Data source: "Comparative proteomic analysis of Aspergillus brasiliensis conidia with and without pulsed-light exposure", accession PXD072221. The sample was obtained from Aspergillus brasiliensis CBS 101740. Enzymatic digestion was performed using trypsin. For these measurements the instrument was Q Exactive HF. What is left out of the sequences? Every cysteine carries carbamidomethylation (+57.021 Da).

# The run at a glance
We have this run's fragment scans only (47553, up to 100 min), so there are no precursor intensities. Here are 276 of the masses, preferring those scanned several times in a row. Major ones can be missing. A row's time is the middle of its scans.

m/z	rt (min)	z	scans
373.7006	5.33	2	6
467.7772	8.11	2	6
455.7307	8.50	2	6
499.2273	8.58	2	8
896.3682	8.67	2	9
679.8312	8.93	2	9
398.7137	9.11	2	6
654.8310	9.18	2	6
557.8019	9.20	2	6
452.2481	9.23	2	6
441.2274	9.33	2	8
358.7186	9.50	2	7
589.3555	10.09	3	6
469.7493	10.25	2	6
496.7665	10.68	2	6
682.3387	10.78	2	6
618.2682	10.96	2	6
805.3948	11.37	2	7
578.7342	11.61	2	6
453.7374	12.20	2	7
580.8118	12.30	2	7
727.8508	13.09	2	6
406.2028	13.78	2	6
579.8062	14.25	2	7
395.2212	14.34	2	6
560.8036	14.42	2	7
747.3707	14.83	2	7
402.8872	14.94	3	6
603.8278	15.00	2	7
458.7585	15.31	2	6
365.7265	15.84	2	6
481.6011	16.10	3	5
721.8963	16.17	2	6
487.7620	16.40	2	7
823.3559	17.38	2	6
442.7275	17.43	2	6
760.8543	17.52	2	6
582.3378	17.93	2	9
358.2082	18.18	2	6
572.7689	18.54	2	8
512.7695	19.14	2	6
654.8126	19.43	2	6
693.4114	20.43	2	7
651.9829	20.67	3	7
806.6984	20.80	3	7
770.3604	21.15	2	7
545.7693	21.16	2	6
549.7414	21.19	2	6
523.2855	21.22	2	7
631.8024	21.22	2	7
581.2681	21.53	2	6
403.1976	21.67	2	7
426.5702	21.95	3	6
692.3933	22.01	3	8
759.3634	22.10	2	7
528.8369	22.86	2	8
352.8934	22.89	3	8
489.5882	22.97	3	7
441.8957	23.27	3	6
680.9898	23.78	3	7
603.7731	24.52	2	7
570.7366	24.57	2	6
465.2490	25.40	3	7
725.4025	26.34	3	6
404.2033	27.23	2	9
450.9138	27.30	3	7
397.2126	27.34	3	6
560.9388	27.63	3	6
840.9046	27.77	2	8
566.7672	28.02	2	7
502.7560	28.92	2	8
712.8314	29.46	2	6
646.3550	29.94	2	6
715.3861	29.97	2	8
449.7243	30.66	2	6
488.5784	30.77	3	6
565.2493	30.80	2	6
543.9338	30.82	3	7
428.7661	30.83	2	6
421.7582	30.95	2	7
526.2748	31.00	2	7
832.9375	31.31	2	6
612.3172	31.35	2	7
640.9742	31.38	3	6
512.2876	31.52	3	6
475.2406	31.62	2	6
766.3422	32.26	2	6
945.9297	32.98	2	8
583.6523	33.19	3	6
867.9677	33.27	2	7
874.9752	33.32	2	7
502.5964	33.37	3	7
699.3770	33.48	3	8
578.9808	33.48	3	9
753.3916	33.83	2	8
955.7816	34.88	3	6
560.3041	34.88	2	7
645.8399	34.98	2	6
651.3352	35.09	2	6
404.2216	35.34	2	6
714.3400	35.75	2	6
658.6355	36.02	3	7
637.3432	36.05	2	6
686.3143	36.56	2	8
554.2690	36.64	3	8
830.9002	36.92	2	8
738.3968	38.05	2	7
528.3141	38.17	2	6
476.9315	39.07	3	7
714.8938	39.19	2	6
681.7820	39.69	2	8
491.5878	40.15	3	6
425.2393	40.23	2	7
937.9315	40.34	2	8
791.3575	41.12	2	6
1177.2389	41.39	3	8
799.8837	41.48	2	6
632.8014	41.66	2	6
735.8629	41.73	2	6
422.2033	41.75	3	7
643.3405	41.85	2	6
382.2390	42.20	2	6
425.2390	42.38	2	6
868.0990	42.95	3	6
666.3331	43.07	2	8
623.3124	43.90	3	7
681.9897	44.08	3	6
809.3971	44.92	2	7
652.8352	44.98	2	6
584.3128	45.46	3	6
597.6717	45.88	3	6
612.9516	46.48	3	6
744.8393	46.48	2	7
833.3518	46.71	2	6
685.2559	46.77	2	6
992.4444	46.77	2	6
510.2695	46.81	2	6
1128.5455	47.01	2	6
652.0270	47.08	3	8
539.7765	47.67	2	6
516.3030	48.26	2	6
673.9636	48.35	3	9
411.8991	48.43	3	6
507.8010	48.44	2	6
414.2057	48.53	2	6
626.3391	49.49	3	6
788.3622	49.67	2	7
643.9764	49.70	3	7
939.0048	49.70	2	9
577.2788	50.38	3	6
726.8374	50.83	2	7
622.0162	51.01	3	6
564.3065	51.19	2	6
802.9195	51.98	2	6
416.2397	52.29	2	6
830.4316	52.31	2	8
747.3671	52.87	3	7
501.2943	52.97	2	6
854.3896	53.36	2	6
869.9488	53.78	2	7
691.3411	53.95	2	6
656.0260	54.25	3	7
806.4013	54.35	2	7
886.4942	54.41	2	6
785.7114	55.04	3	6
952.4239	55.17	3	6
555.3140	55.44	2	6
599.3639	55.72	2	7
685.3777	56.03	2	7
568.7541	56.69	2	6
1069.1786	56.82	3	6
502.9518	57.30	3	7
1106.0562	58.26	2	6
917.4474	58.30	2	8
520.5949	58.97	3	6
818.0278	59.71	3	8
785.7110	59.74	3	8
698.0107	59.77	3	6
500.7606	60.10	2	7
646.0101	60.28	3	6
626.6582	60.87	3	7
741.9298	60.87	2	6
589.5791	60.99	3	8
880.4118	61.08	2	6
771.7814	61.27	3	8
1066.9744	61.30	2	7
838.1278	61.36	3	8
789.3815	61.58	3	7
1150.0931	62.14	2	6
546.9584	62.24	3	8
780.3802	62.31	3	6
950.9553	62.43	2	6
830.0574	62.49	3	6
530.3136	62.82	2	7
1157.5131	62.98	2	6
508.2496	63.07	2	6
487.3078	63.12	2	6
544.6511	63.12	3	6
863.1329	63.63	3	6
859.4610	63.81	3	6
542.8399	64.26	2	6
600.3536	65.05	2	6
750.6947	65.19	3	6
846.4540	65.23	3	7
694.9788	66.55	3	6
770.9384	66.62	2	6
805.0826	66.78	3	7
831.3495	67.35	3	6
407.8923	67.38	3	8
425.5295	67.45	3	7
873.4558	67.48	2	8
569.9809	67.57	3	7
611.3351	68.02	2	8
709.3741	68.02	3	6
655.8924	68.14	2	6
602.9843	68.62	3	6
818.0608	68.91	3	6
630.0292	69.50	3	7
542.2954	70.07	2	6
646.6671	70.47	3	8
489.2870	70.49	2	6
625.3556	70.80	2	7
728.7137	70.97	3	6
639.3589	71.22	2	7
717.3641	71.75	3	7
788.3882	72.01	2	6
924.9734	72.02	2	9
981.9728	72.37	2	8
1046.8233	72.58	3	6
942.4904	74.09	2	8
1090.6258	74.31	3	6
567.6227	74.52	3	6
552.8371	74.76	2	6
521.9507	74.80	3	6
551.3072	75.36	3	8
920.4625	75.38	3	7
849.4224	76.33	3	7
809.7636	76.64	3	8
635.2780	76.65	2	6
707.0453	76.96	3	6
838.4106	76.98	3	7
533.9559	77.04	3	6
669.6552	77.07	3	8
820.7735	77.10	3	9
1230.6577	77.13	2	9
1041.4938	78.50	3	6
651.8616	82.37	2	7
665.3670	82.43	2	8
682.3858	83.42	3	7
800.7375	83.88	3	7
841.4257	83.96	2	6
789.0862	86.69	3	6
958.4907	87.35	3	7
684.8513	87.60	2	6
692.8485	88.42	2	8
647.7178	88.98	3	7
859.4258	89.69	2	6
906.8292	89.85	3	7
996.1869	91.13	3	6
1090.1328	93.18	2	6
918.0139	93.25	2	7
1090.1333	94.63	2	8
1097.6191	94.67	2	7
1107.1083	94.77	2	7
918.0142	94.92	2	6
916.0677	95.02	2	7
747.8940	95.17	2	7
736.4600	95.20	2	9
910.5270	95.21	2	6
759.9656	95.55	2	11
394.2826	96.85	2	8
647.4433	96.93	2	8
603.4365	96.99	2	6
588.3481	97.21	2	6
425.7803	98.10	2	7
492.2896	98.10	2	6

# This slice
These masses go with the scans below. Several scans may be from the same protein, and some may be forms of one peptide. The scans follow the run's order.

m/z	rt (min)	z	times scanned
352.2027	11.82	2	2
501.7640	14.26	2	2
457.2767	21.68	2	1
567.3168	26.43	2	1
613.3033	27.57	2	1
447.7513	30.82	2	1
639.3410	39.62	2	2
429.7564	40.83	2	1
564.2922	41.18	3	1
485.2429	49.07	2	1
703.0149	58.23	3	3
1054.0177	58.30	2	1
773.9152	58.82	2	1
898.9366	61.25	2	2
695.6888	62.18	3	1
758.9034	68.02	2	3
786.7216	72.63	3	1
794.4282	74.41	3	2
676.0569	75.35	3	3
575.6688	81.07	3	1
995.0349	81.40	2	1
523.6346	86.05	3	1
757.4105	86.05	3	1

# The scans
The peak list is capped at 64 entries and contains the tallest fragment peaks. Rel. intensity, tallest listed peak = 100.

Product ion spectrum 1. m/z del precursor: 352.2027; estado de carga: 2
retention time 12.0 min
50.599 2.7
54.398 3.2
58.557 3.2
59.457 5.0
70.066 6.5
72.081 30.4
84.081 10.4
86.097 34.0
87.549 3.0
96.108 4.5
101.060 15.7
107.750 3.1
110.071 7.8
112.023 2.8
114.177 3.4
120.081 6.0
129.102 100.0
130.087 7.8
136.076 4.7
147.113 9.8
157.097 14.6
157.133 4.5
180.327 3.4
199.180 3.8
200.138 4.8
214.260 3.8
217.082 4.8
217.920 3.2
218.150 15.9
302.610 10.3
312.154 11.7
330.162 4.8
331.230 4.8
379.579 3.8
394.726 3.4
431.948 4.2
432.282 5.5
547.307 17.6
Sequence: GVDTLAK
Posterior probability: 0.90
Protein: Heat shock protein 60 (ASPBRDRAFT_47855, A0A1L9U6L5)
Interpreted peaks: imm. V at 72.081, imm. K-NH3 at 84.081, imm. L/I at 86.097, a2 at 129.102, y1-NH3 at 130.087, y1 at 147.113, b2 at 157.097, y2-H2O at 200.138, int(DT) at 217.082, y2 at 218.150, y3 at 331.230, y4 at 432.282, y5 at 547.307

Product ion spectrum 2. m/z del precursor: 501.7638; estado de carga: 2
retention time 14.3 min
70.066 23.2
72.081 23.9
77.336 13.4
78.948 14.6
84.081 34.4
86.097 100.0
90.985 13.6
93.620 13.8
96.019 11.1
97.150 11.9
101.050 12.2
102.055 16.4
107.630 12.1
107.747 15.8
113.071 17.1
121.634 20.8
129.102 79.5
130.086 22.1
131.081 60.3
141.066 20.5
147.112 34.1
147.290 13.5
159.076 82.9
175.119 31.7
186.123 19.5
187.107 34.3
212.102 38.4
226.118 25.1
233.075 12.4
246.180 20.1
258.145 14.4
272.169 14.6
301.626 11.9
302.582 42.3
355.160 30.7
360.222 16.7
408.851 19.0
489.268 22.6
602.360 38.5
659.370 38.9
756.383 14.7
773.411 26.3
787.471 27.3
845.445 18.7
Sequence: ASANGLENVK
Posterior probability: 0.99
Protein: Heat shock protein 60 (ASPBRDRAFT_47855, A0A1L9U6L5)
Interpreted peaks: imm. V at 72.081, imm. K-NH3 at 84.081, imm. L/I at 86.097, imm. E at 102.055, y1-H2O at 129.102, y1-NH3 at 130.086, a2 at 131.081, b2-H2O at 141.066, y1 at 147.112, b2 at 159.076, b3-H2O at 212.102, y2 at 246.180, y3 at 360.222, y4 at 489.268, y6 at 659.370, y7-NH3 at 756.383, y7 at 773.411

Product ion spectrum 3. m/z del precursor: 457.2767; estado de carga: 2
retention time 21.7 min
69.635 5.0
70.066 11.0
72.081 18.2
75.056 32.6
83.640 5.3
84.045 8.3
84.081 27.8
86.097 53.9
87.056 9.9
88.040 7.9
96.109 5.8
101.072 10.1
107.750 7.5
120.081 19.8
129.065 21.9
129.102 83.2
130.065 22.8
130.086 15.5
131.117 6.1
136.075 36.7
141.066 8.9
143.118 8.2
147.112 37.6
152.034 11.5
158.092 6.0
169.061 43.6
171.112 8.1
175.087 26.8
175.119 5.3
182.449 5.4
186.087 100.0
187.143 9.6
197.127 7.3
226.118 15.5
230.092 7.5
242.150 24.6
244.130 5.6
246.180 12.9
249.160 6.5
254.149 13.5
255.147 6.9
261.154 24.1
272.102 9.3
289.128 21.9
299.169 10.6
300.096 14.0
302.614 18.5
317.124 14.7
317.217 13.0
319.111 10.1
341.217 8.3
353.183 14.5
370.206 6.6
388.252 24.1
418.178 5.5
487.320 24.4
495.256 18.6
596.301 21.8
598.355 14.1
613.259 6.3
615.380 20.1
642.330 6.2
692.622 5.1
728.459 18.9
Sequence: GQLQVAAVK
Posterior probability: 0.99
Protein: Heat shock protein 60 (ASPBRDRAFT_47855, A0A1L9U6L5)
Interpreted peaks: imm. V at 72.081, imm. Q-NH3 at 84.045, imm. K-NH3 at 84.081, imm. L/I at 86.097, imm. Q at 101.072, y1-H2O at 129.102, y1-NH3 at 130.086, y1 at 147.112, a2 at 158.092, b2-NH3 at 169.061, b2 at 186.087, int(VAA) at 242.150, y2 at 246.180, b3 at 299.169, y3 at 317.217, int(LQV) at 341.217, int(QLQ) at 370.206, y4 at 388.252, y5 at 487.320, y6-NH3 at 598.355, y6 at 615.380, y7 at 728.459

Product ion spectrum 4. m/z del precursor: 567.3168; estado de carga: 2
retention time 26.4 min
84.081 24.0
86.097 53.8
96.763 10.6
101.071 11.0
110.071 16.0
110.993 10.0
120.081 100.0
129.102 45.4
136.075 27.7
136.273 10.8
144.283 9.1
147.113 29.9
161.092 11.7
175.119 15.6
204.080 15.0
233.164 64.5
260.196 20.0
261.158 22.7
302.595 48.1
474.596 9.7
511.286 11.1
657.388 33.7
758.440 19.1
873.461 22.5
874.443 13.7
Sequence: FLDTPGKDLK
Posterior probability: 0.70
Protein: Nudix hydrolase domain-containing protein (ASPBRDRAFT_117170, A0A1L9UY41), if the peptide is right
Interpreted peaks: imm. K-NH3 at 84.081, imm. L/I at 86.097, imm. F at 120.081, y1-H2O at 129.102, y1 at 147.113, a2 at 233.164, y2 at 260.196, b2 at 261.158, int(PGKDL) at 511.286, y6 at 657.388, y7 at 758.440, y8 at 873.461, b8 at 874.443

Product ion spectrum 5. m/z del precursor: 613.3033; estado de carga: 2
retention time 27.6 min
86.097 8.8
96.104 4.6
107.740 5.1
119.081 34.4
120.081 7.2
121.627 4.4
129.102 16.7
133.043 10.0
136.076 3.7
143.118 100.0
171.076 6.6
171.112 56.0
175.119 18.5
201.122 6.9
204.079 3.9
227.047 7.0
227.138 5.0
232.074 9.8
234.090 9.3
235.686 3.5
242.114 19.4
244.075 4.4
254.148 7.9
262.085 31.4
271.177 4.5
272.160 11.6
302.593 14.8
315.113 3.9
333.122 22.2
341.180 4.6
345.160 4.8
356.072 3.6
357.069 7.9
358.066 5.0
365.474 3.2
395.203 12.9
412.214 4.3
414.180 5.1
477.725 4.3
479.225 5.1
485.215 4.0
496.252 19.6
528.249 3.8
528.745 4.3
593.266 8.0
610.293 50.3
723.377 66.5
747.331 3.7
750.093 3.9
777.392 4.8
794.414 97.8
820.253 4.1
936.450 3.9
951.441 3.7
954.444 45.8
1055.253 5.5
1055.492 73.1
Sequence: AVTCALNTGYR
Posterior probability: 0.99
Protein: D-xylose reductase [NAD(P)H] (ASPBRDRAFT_40027, A0A1L9USV6)
Interpreted peaks: imm. L/I at 86.097, imm. C(cam) at 133.043, imm. Y at 136.076, a2 at 143.118, b2 at 171.112, y1 at 175.119, int(VT) at 201.122, int(CA-CO) at 204.079, int(CA) at 232.074, int(TC-CO) at 234.090, int(TC-H2O) at 244.075, b3-H2O at 254.148, int(TC) at 262.085, b3 at 272.160, int(TCA-H2O) at 315.113, int(TCA) at 333.122, int(CAL) at 345.160, y3 at 395.203, b4-H2O at 414.180, y8++ at 477.725, y4-NH3 at 479.225, b5-H2O at 485.215, y4 at 496.252, y9++ at 528.249, y5-NH3 at 593.266, y5 at 610.293, y6 at 723.377, y7-NH3 at 777.392, y7 at 794.414, y8 at 954.444, y9 at 1055.492

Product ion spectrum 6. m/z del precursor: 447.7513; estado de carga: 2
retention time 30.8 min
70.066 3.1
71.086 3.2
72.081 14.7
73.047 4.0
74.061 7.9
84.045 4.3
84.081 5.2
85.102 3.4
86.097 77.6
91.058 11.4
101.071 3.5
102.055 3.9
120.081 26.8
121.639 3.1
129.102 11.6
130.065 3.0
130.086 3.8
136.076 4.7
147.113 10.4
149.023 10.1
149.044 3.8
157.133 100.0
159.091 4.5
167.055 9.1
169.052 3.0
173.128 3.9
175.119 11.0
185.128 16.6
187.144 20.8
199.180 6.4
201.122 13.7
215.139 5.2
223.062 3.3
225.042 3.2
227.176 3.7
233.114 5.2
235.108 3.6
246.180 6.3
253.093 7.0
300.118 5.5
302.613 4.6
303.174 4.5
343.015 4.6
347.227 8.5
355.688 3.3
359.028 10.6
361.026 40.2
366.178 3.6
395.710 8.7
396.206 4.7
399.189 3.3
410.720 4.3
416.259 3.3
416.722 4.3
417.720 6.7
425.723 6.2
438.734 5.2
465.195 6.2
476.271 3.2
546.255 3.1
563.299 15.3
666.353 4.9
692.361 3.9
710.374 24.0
Sequence: AIFSETVK
Posterior probability: 0.99
Protein: Heat shock protein 60 (ASPBRDRAFT_47855, A0A1L9U6L5)
Interpreted peaks: imm. V at 72.081, imm. T at 74.061, imm. E-H2O at 84.045, imm. K-NH3 at 84.081, imm. L/I at 86.097, imm. E at 102.055, imm. F at 120.081, y1-H2O at 129.102, y1-NH3 at 130.086, y1 at 147.113, a2 at 157.133, int(TV-CO) at 173.128, b2 at 185.128, int(TV) at 201.122, int(FS) at 235.108, y2 at 246.180, y3 at 347.227, y6++ at 355.688, int(FSET) at 465.195, y4 at 476.271, y5 at 563.299, y6-H2O at 692.361, y6 at 710.374

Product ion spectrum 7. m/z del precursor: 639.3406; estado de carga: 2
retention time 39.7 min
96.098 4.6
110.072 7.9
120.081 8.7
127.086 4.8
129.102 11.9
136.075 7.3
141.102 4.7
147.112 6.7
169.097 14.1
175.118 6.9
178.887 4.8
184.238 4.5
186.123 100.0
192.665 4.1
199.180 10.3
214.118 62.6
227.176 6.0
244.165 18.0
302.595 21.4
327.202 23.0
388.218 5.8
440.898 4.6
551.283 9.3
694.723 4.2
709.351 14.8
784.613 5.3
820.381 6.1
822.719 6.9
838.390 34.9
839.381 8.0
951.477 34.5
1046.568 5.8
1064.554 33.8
Sequence: NVLIESAYGSPK
Posterior probability: 0.99
Protein: Heat shock protein 60 (ASPBRDRAFT_47855, A0A1L9U6L5)
Interpreted peaks: y1-H2O at 129.102, imm. Y at 136.075, y1 at 147.112, a2 at 186.123, int(LI-CO) at 199.180, b2 at 214.118, int(LI) at 227.176, y2 at 244.165, b3 at 327.202, y4 at 388.218, y5 at 551.283, y7 at 709.351, y8-H2O at 820.381, y8 at 838.390, y9 at 951.477, y10 at 1064.554

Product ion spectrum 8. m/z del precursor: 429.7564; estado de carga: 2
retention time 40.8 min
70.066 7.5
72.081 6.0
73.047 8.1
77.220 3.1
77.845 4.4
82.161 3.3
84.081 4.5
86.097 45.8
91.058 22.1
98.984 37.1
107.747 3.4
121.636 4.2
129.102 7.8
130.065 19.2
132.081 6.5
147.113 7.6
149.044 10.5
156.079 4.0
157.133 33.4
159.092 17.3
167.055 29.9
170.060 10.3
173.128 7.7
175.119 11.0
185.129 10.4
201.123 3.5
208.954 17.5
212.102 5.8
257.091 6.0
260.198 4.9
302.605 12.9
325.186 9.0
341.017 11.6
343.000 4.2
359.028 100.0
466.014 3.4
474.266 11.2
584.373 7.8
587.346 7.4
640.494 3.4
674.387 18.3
Sequence: ALSLGLER
Posterior probability: 0.95
Protein: Nudix hydrolase domain-containing protein (ASPBRDRAFT_117170, A0A1L9UY41)
Interpreted peaks: imm. L/I at 86.097, a2 at 157.133, y1 at 175.119, b2 at 185.129, y4 at 474.266, y5 at 587.346, y6 at 674.387

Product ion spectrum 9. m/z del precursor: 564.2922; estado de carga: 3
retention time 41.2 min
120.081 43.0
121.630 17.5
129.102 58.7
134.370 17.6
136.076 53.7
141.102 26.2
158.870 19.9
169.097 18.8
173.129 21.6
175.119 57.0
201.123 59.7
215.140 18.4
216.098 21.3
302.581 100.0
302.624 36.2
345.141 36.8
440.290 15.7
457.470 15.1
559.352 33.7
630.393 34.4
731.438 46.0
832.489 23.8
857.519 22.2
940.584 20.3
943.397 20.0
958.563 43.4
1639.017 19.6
Sequence: TNEIAGDGTTTATVLAR
Posterior probability: 0.90
Protein: Heat shock protein 60 (ASPBRDRAFT_47855, A0A1L9U6L5)
Interpreted peaks: y1 at 175.119, b2 at 216.098, b3 at 345.141, y5 at 559.352, y6 at 630.393, y7 at 731.438, y8 at 832.489, b10-NH3 at 943.397

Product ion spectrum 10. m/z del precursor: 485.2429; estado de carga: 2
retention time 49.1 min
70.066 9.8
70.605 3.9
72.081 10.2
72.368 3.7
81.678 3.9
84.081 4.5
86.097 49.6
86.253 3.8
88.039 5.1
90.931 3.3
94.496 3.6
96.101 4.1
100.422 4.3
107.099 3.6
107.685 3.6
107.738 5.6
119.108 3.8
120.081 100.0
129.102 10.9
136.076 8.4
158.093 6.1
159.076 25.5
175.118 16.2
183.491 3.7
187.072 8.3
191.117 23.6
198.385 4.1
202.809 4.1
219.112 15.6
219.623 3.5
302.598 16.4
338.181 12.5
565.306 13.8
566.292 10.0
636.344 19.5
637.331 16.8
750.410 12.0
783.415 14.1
Sequence: DAFANYIR
Posterior probability: 0.95
Protein: Nudix hydrolase domain-containing protein (ASPBRDRAFT_117170, A0A1L9UY41)
Interpreted peaks: imm. L/I at 86.097, a1 at 88.039, imm. F at 120.081, imm. Y at 136.076, y1-NH3 at 158.093, a2 at 159.076, y1 at 175.118, b2 at 187.072, int(AF-CO) at 191.117, int(AF) at 219.112, y4 at 565.306, y5 at 636.344, y6 at 783.415

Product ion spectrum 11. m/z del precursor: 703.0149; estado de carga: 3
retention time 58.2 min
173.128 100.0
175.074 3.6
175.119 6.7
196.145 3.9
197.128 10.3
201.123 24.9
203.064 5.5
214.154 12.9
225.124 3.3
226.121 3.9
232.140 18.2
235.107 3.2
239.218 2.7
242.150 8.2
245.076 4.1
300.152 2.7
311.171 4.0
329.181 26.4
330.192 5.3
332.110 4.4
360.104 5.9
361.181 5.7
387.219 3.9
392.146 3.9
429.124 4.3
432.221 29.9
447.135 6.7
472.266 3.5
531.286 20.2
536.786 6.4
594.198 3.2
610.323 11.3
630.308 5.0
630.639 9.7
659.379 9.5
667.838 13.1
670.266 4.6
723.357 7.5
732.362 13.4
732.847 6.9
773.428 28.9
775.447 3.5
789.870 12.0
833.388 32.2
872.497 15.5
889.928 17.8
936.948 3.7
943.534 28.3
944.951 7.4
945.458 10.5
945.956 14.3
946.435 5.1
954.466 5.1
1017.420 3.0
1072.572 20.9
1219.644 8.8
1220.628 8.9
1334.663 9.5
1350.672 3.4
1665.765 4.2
Sequence: SIQLSDEDFEAVNKVAEGR
Posterior probability: 0.99
Protein: D-xylose reductase [NAD(P)H] (ASPBRDRAFT_40027, A0A1L9USV6)
Interpreted peaks: a2 at 173.128, y1 at 175.119, b2 at 201.123, int(SD) at 203.064, int(IQ-CO) at 214.154, y2 at 232.140, int(IQ) at 242.150, int(DE) at 245.076, int(EAV) at 300.152, b3-H2O at 311.171, b3 at 329.181, y6++ at 330.192, int(SDE) at 332.110, int(DED) at 360.104, y3 at 361.181, y7++ at 387.219, int(EDF) at 392.146, y4 at 432.221, int(SDED) at 447.135, y9++ at 472.266, y5 at 531.286, y10++ at 536.786, y11++ at 610.323, y6 at 659.379, y12++ at 667.838, y13-H2O++ at 723.357, y13++ at 732.362, y7 at 773.428, y14++ at 789.870, y15++ at 833.388, y8 at 872.497, y16++ at 889.928, y9 at 943.534, y17-H2O++ at 944.951, y17-NH3++ at 945.458, y17-NH3++ 13C at 945.956, y10 at 1072.572, y11 at 1219.644, y12 at 1334.663, y15 at 1665.765

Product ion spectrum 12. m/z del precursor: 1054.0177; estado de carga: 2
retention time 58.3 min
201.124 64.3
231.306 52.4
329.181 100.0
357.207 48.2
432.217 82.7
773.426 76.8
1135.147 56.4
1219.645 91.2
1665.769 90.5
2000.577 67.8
Same neutral mass as scan 11, at another charge and at about the same time. Shared peaks include that scan's b2, b3, y4, y7, y11 and y15.
Sequence: SIQLSDEDFEAVNKVAEGR
Posterior probability: 0.90
Protein: D-xylose reductase [NAD(P)H] (ASPBRDRAFT_40027, A0A1L9USV6)
Interpreted peaks: b2 at 201.124, b3 at 329.181, y4 at 432.217, y7 at 773.426, y11 at 1219.645, y15 at 1665.769

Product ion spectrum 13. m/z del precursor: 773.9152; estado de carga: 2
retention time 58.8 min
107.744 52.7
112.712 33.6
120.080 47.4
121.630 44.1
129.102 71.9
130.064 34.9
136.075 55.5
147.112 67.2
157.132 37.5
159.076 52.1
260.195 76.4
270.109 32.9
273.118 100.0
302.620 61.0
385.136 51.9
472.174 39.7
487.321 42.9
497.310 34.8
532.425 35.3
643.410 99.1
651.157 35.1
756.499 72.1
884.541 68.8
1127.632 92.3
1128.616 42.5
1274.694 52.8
Sequence: TGNFDQQLGVNIIK
Posterior probability: 0.99
Protein: Heat shock protein 60 (ASPBRDRAFT_47855, A0A1L9U6L5)
Interpreted peaks: imm. F at 120.080, y1-H2O at 129.102, y1 at 147.112, b2 at 159.076, y2 at 260.195, b3 at 273.118, y4 at 487.321, y6 at 643.410, y7 at 756.499, y8 at 884.541, y10 at 1127.632, y11 at 1274.694

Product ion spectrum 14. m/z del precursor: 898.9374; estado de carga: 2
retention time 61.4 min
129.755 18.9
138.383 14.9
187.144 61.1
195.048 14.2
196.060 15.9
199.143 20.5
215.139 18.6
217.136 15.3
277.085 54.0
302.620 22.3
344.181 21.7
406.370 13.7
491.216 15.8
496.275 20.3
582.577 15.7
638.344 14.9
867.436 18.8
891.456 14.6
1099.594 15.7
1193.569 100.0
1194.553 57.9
Sequence: TIEM[+15.9949]LPDDQIESYVK
Posterior probability: 0.90
Protein: Proteasome subunit alpha type (ASPBRDRAFT_26327, A0A1L9UVM6)
Interpreted peaks: a2 at 187.144, b2 at 215.139, int(EM[+15.9949]) at 277.085, b3 at 344.181, b4 at 491.216, y4 at 496.275, y10 at 1193.569

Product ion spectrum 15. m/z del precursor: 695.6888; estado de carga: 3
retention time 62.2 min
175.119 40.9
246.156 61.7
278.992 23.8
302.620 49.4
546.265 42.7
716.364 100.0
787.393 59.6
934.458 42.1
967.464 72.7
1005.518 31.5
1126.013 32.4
Sequence: IAM[+15.9949]VDNHAVLAFAGLNADAR
Posterior probability: 0.90
Protein: Proteasome subunit alpha type (ASPBRDRAFT_26327, A0A1L9UVM6)
Interpreted peaks: y1 at 175.119, y2 at 246.156, b5 at 546.265, y7 at 716.364, y8 at 787.393, y9 at 934.458, b9 at 967.464, y10 at 1005.518

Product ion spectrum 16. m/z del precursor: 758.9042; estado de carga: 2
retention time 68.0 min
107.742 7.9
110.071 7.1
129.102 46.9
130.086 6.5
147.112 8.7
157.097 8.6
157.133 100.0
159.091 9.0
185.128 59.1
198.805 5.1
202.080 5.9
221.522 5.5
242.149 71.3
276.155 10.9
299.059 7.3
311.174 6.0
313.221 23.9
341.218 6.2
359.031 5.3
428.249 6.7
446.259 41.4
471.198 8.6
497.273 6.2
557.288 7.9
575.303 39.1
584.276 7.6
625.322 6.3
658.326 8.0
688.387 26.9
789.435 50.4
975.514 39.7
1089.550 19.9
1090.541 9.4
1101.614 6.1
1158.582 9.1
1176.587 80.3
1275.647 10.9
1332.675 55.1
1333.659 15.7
Sequence: AIGVSNWTIEGLEK
Posterior probability: 0.99
Protein: D-xylose reductase [NAD(P)H] (ASPBRDRAFT_40027, A0A1L9USV6)
Interpreted peaks: y1-H2O at 129.102, y1-NH3 at 130.086, y1 at 147.112, int(GV) at 157.097, a2 at 157.133, imm. W at 159.091, b2 at 185.128, int(SN) at 202.080, b3 at 242.149, y2 at 276.155, a4 at 313.221, b4 at 341.218, b5 at 428.249, y4 at 446.259, y5-H2O at 557.288, y5 at 575.303, y12-NH3++ at 658.326, y6 at 688.387, y7 at 789.435, y8 at 975.514, y9 at 1089.550, y10-H2O at 1158.582, y10 at 1176.587, y11 at 1275.647, y12 at 1332.675

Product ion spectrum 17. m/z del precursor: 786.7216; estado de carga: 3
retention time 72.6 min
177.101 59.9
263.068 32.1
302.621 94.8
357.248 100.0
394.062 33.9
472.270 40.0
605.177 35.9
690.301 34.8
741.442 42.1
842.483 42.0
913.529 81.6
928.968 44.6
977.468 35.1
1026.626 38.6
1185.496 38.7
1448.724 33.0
Sequence: GFDSSKGEYVDM[+15.9949]IATGIVDPLK
Posterior probability: 0.90
Protein: Heat shock protein 60 (ASPBRDRAFT_47855, A0A1L9U6L5)
Interpreted peaks: a2 at 177.101, int(DM[+15.9949]) at 263.068, y3 at 357.248, y4 at 472.270, y7 at 741.442, y8 at 842.483, y9 at 913.529, y10 at 1026.626, b11 at 1185.496

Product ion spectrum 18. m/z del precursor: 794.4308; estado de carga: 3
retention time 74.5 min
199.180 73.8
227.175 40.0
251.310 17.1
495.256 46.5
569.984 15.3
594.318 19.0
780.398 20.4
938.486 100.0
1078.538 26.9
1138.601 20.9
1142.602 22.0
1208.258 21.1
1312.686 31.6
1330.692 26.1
Sequence: ILESRPLFEGTSIGSSIVSNFK
Posterior probability: 0.90
Protein: Nudix hydrolase domain-containing protein (ASPBRDRAFT_117170, A0A1L9UY41)
Interpreted peaks: a2 at 199.180, b2 at 227.175, y4 at 495.256, y5 at 594.318, y9 at 938.486, y11 at 1138.601, b10 at 1142.602, b12-H2O at 1312.686, b12 at 1330.692

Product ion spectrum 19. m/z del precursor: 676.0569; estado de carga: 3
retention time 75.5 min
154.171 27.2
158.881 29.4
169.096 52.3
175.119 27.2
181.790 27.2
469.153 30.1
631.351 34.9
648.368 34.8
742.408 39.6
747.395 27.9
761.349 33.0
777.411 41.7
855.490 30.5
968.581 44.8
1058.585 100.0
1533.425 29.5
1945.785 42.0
Sequence: KISAVQDIIPALEASTTLR
Posterior probability: 0.90
Protein: Heat shock protein 60 (ASPBRDRAFT_47855, A0A1L9U6L5)
Interpreted peaks: int(PA) at 169.096, y1 at 175.119, y6 at 648.368, b7 at 742.408, y7 at 777.411, b8 at 855.490, b9 at 968.581, y10 at 1058.585

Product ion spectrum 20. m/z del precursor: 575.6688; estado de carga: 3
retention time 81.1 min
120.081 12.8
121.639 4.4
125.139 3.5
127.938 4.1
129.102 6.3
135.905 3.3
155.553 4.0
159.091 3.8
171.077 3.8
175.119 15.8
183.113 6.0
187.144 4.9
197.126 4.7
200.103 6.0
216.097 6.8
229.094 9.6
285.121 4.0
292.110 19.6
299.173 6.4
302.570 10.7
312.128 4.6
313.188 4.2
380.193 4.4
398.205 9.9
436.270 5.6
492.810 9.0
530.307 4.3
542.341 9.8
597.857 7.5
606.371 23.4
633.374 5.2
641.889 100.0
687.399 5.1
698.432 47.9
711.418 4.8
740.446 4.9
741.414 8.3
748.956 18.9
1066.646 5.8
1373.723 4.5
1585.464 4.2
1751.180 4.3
Sequence: GGNTLAQVLIAWGLRR
Posterior probability: 0.99
Protein: D-xylose reductase [NAD(P)H] (ASPBRDRAFT_40027, A0A1L9USV6)
Interpreted peaks: imm. W at 159.091, y1 at 175.119, int(AQ) at 200.103, int(NT) at 216.097, b3 at 229.094, int(AQV) at 299.173, b4-H2O at 312.128, int(LAQ) at 313.188, y7++ at 436.270, y8++ at 492.810, y9++ at 542.341, y10-NH3++ at 597.857, y10++ at 606.371, y11-NH3++ at 633.374, y11++ at 641.889, y5 at 687.399, y12++ at 698.432, y13-NH3++ at 740.446, y6-NH3 at 741.414, y13++ at 748.956, y9-NH3 at 1066.646

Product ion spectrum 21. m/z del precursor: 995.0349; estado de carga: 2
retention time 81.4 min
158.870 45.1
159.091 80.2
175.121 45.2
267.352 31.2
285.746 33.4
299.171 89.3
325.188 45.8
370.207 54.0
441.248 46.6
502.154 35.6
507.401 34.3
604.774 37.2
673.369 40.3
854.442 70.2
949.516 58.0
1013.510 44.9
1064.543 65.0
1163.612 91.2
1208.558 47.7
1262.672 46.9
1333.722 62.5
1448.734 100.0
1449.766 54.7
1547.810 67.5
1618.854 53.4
Sequence: GIQAAVDAVVDYLQQNKR via the M+1 peak
Posterior probability: 0.99
Protein: Heat shock protein 60 (ASPBRDRAFT_47855, A0A1L9U6L5)
Interpreted peaks: y1 at 175.121, b3 at 299.171, b4 at 370.207, b5 at 441.248, y5 at 673.369, y7 at 949.516, y8 at 1064.543, y9 at 1163.612, y10 at 1262.672, y11 at 1333.722, y12 at 1448.734, y13 at 1547.810, y14 at 1618.854

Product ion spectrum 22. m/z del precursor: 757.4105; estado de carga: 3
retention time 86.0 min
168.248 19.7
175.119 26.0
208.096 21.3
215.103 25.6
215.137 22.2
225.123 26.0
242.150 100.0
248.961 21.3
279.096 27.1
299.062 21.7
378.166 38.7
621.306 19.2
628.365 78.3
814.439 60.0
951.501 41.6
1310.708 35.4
Sequence: LQVDYIDLFLVHWPIAAEK
Posterior probability: 0.90
Protein: D-xylose reductase [NAD(P)H] (ASPBRDRAFT_40027, A0A1L9USV6)
Interpreted peaks: int(VD) at 215.103, b2-NH3 at 225.123, b2 at 242.150, int(DY) at 279.096, int(VDY) at 378.166, y6 at 628.365, y7 at 814.439, y8 at 951.501, y11 at 1310.708

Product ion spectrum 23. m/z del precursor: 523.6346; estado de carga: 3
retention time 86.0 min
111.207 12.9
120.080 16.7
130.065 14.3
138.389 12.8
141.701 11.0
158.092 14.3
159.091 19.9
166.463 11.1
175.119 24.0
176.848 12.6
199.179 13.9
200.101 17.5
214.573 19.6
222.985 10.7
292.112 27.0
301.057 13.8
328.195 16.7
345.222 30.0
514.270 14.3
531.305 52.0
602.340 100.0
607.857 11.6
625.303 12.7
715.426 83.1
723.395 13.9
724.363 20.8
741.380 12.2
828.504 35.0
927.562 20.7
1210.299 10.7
Sequence: GGNTLAQVLIAWGLR
Posterior probability: 0.99
Protein: D-xylose reductase [NAD(P)H] (ASPBRDRAFT_40027, A0A1L9USV6)
Interpreted peaks: y1-NH3 at 158.092, imm. W at 159.091, y1 at 175.119, int(AQ) at 200.101, y3-NH3 at 328.195, y3 at 345.222, b6 at 514.270, y4 at 531.305, y5 at 602.340, b7-NH3 at 625.303, y6 at 715.426, b8-NH3 at 724.363, b8 at 741.380, y7 at 828.504, y8 at 927.562

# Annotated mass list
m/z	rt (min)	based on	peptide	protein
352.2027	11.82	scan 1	GVDTLAK	Heat shock protein 60 (A0A1L9U6L5)
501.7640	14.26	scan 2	ASANGLENVK	Heat shock protein 60 (A0A1L9U6L5)
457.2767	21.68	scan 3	GQLQVAAVK	Heat shock protein 60 (A0A1L9U6L5)
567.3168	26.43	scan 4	FLDTPGKDLK (uncertain)	Nudix hydrolase domain-containing protein (A0A1L9UY41), if the peptide is right
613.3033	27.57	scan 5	AVTCALNTGYR	D-xylose reductase [NAD(P)H] (A0A1L9USV6)
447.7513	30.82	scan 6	AIFSETVK	Heat shock protein 60 (A0A1L9U6L5)
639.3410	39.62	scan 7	NVLIESAYGSPK	Heat shock protein 60 (A0A1L9U6L5)
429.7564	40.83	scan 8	ALSLGLER	Nudix hydrolase domain-containing protein (A0A1L9UY41)
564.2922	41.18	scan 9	TNEIAGDGTTTATVLAR	Heat shock protein 60 (A0A1L9U6L5)
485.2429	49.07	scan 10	DAFANYIR	Nudix hydrolase domain-containing protein (A0A1L9UY41)
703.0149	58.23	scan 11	SIQLSDEDFEAVNKVAEGR	D-xylose reductase [NAD(P)H] (A0A1L9USV6)
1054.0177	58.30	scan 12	SIQLSDEDFEAVNKVAEGR	D-xylose reductase [NAD(P)H] (A0A1L9USV6)
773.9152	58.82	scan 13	TGNFDQQLGVNIIK	Heat shock protein 60 (A0A1L9U6L5)
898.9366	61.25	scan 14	TIEM[+15.9949]LPDDQIESYVK	Proteasome subunit alpha type (A0A1L9UVM6)
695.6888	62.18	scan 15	IAM[+15.9949]VDNHAVLAFAGLNADAR	Proteasome subunit alpha type (A0A1L9UVM6)
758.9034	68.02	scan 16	AIGVSNWTIEGLEK	D-xylose reductase [NAD(P)H] (A0A1L9USV6)
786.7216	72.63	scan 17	GFDSSKGEYVDM[+15.9949]IATGIVDPLK	Heat shock protein 60 (A0A1L9U6L5)
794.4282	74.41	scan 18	ILESRPLFEGTSIGSSIVSNFK	Nudix hydrolase domain-containing protein (A0A1L9UY41)
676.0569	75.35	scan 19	KISAVQDIIPALEASTTLR	Heat shock protein 60 (A0A1L9U6L5)
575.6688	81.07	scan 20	GGNTLAQVLIAWGLRR	D-xylose reductase [NAD(P)H] (A0A1L9USV6)
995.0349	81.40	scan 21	GIQAAVDAVVDYLQQNKR via the M+1 peak	Heat shock protein 60 (A0A1L9U6L5)
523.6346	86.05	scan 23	GGNTLAQVLIAWGLR	D-xylose reductase [NAD(P)H] (A0A1L9USV6)
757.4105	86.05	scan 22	LQVDYIDLFLVHWPIAAEK	D-xylose reductase [NAD(P)H] (A0A1L9USV6)

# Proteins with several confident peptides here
- Scans 1, 2, 3, 6, 7, 9, 13, 17, 19 and 21: 10 peptides of Heat shock protein 60 (ASPBRDRAFT_47855, A0A1L9U6L5). These scans cover residues 51-57, 69-80, 113-137, 151-168, 258-276, 301-309, 455-478 and 514-535 of its 587 residues.
- Scans 5, 11, 12, 16, 20, 22 and 23: 6 peptides of D-xylose reductase [NAD(P)H] (ASPBRDRAFT_40027, A0A1L9USV6). These scans cover residues 35-45, 105-123, 165-178, 246-261 and 281-299 of its 325 residues.
- Scans 8, 10 and 18: 3 peptides of Nudix hydrolase domain-containing protein (ASPBRDRAFT_117170, A0A1L9UY41). These scans cover residues 175-182, 290-297 and 341-362 of its 534 residues. Scan 4 may belong here too.
- Scans 14 and 15: 2 peptides of Proteasome subunit alpha type (ASPBRDRAFT_26327, A0A1L9UVM6). These scans cover residues 64-83 and 245-259 of its 298 residues.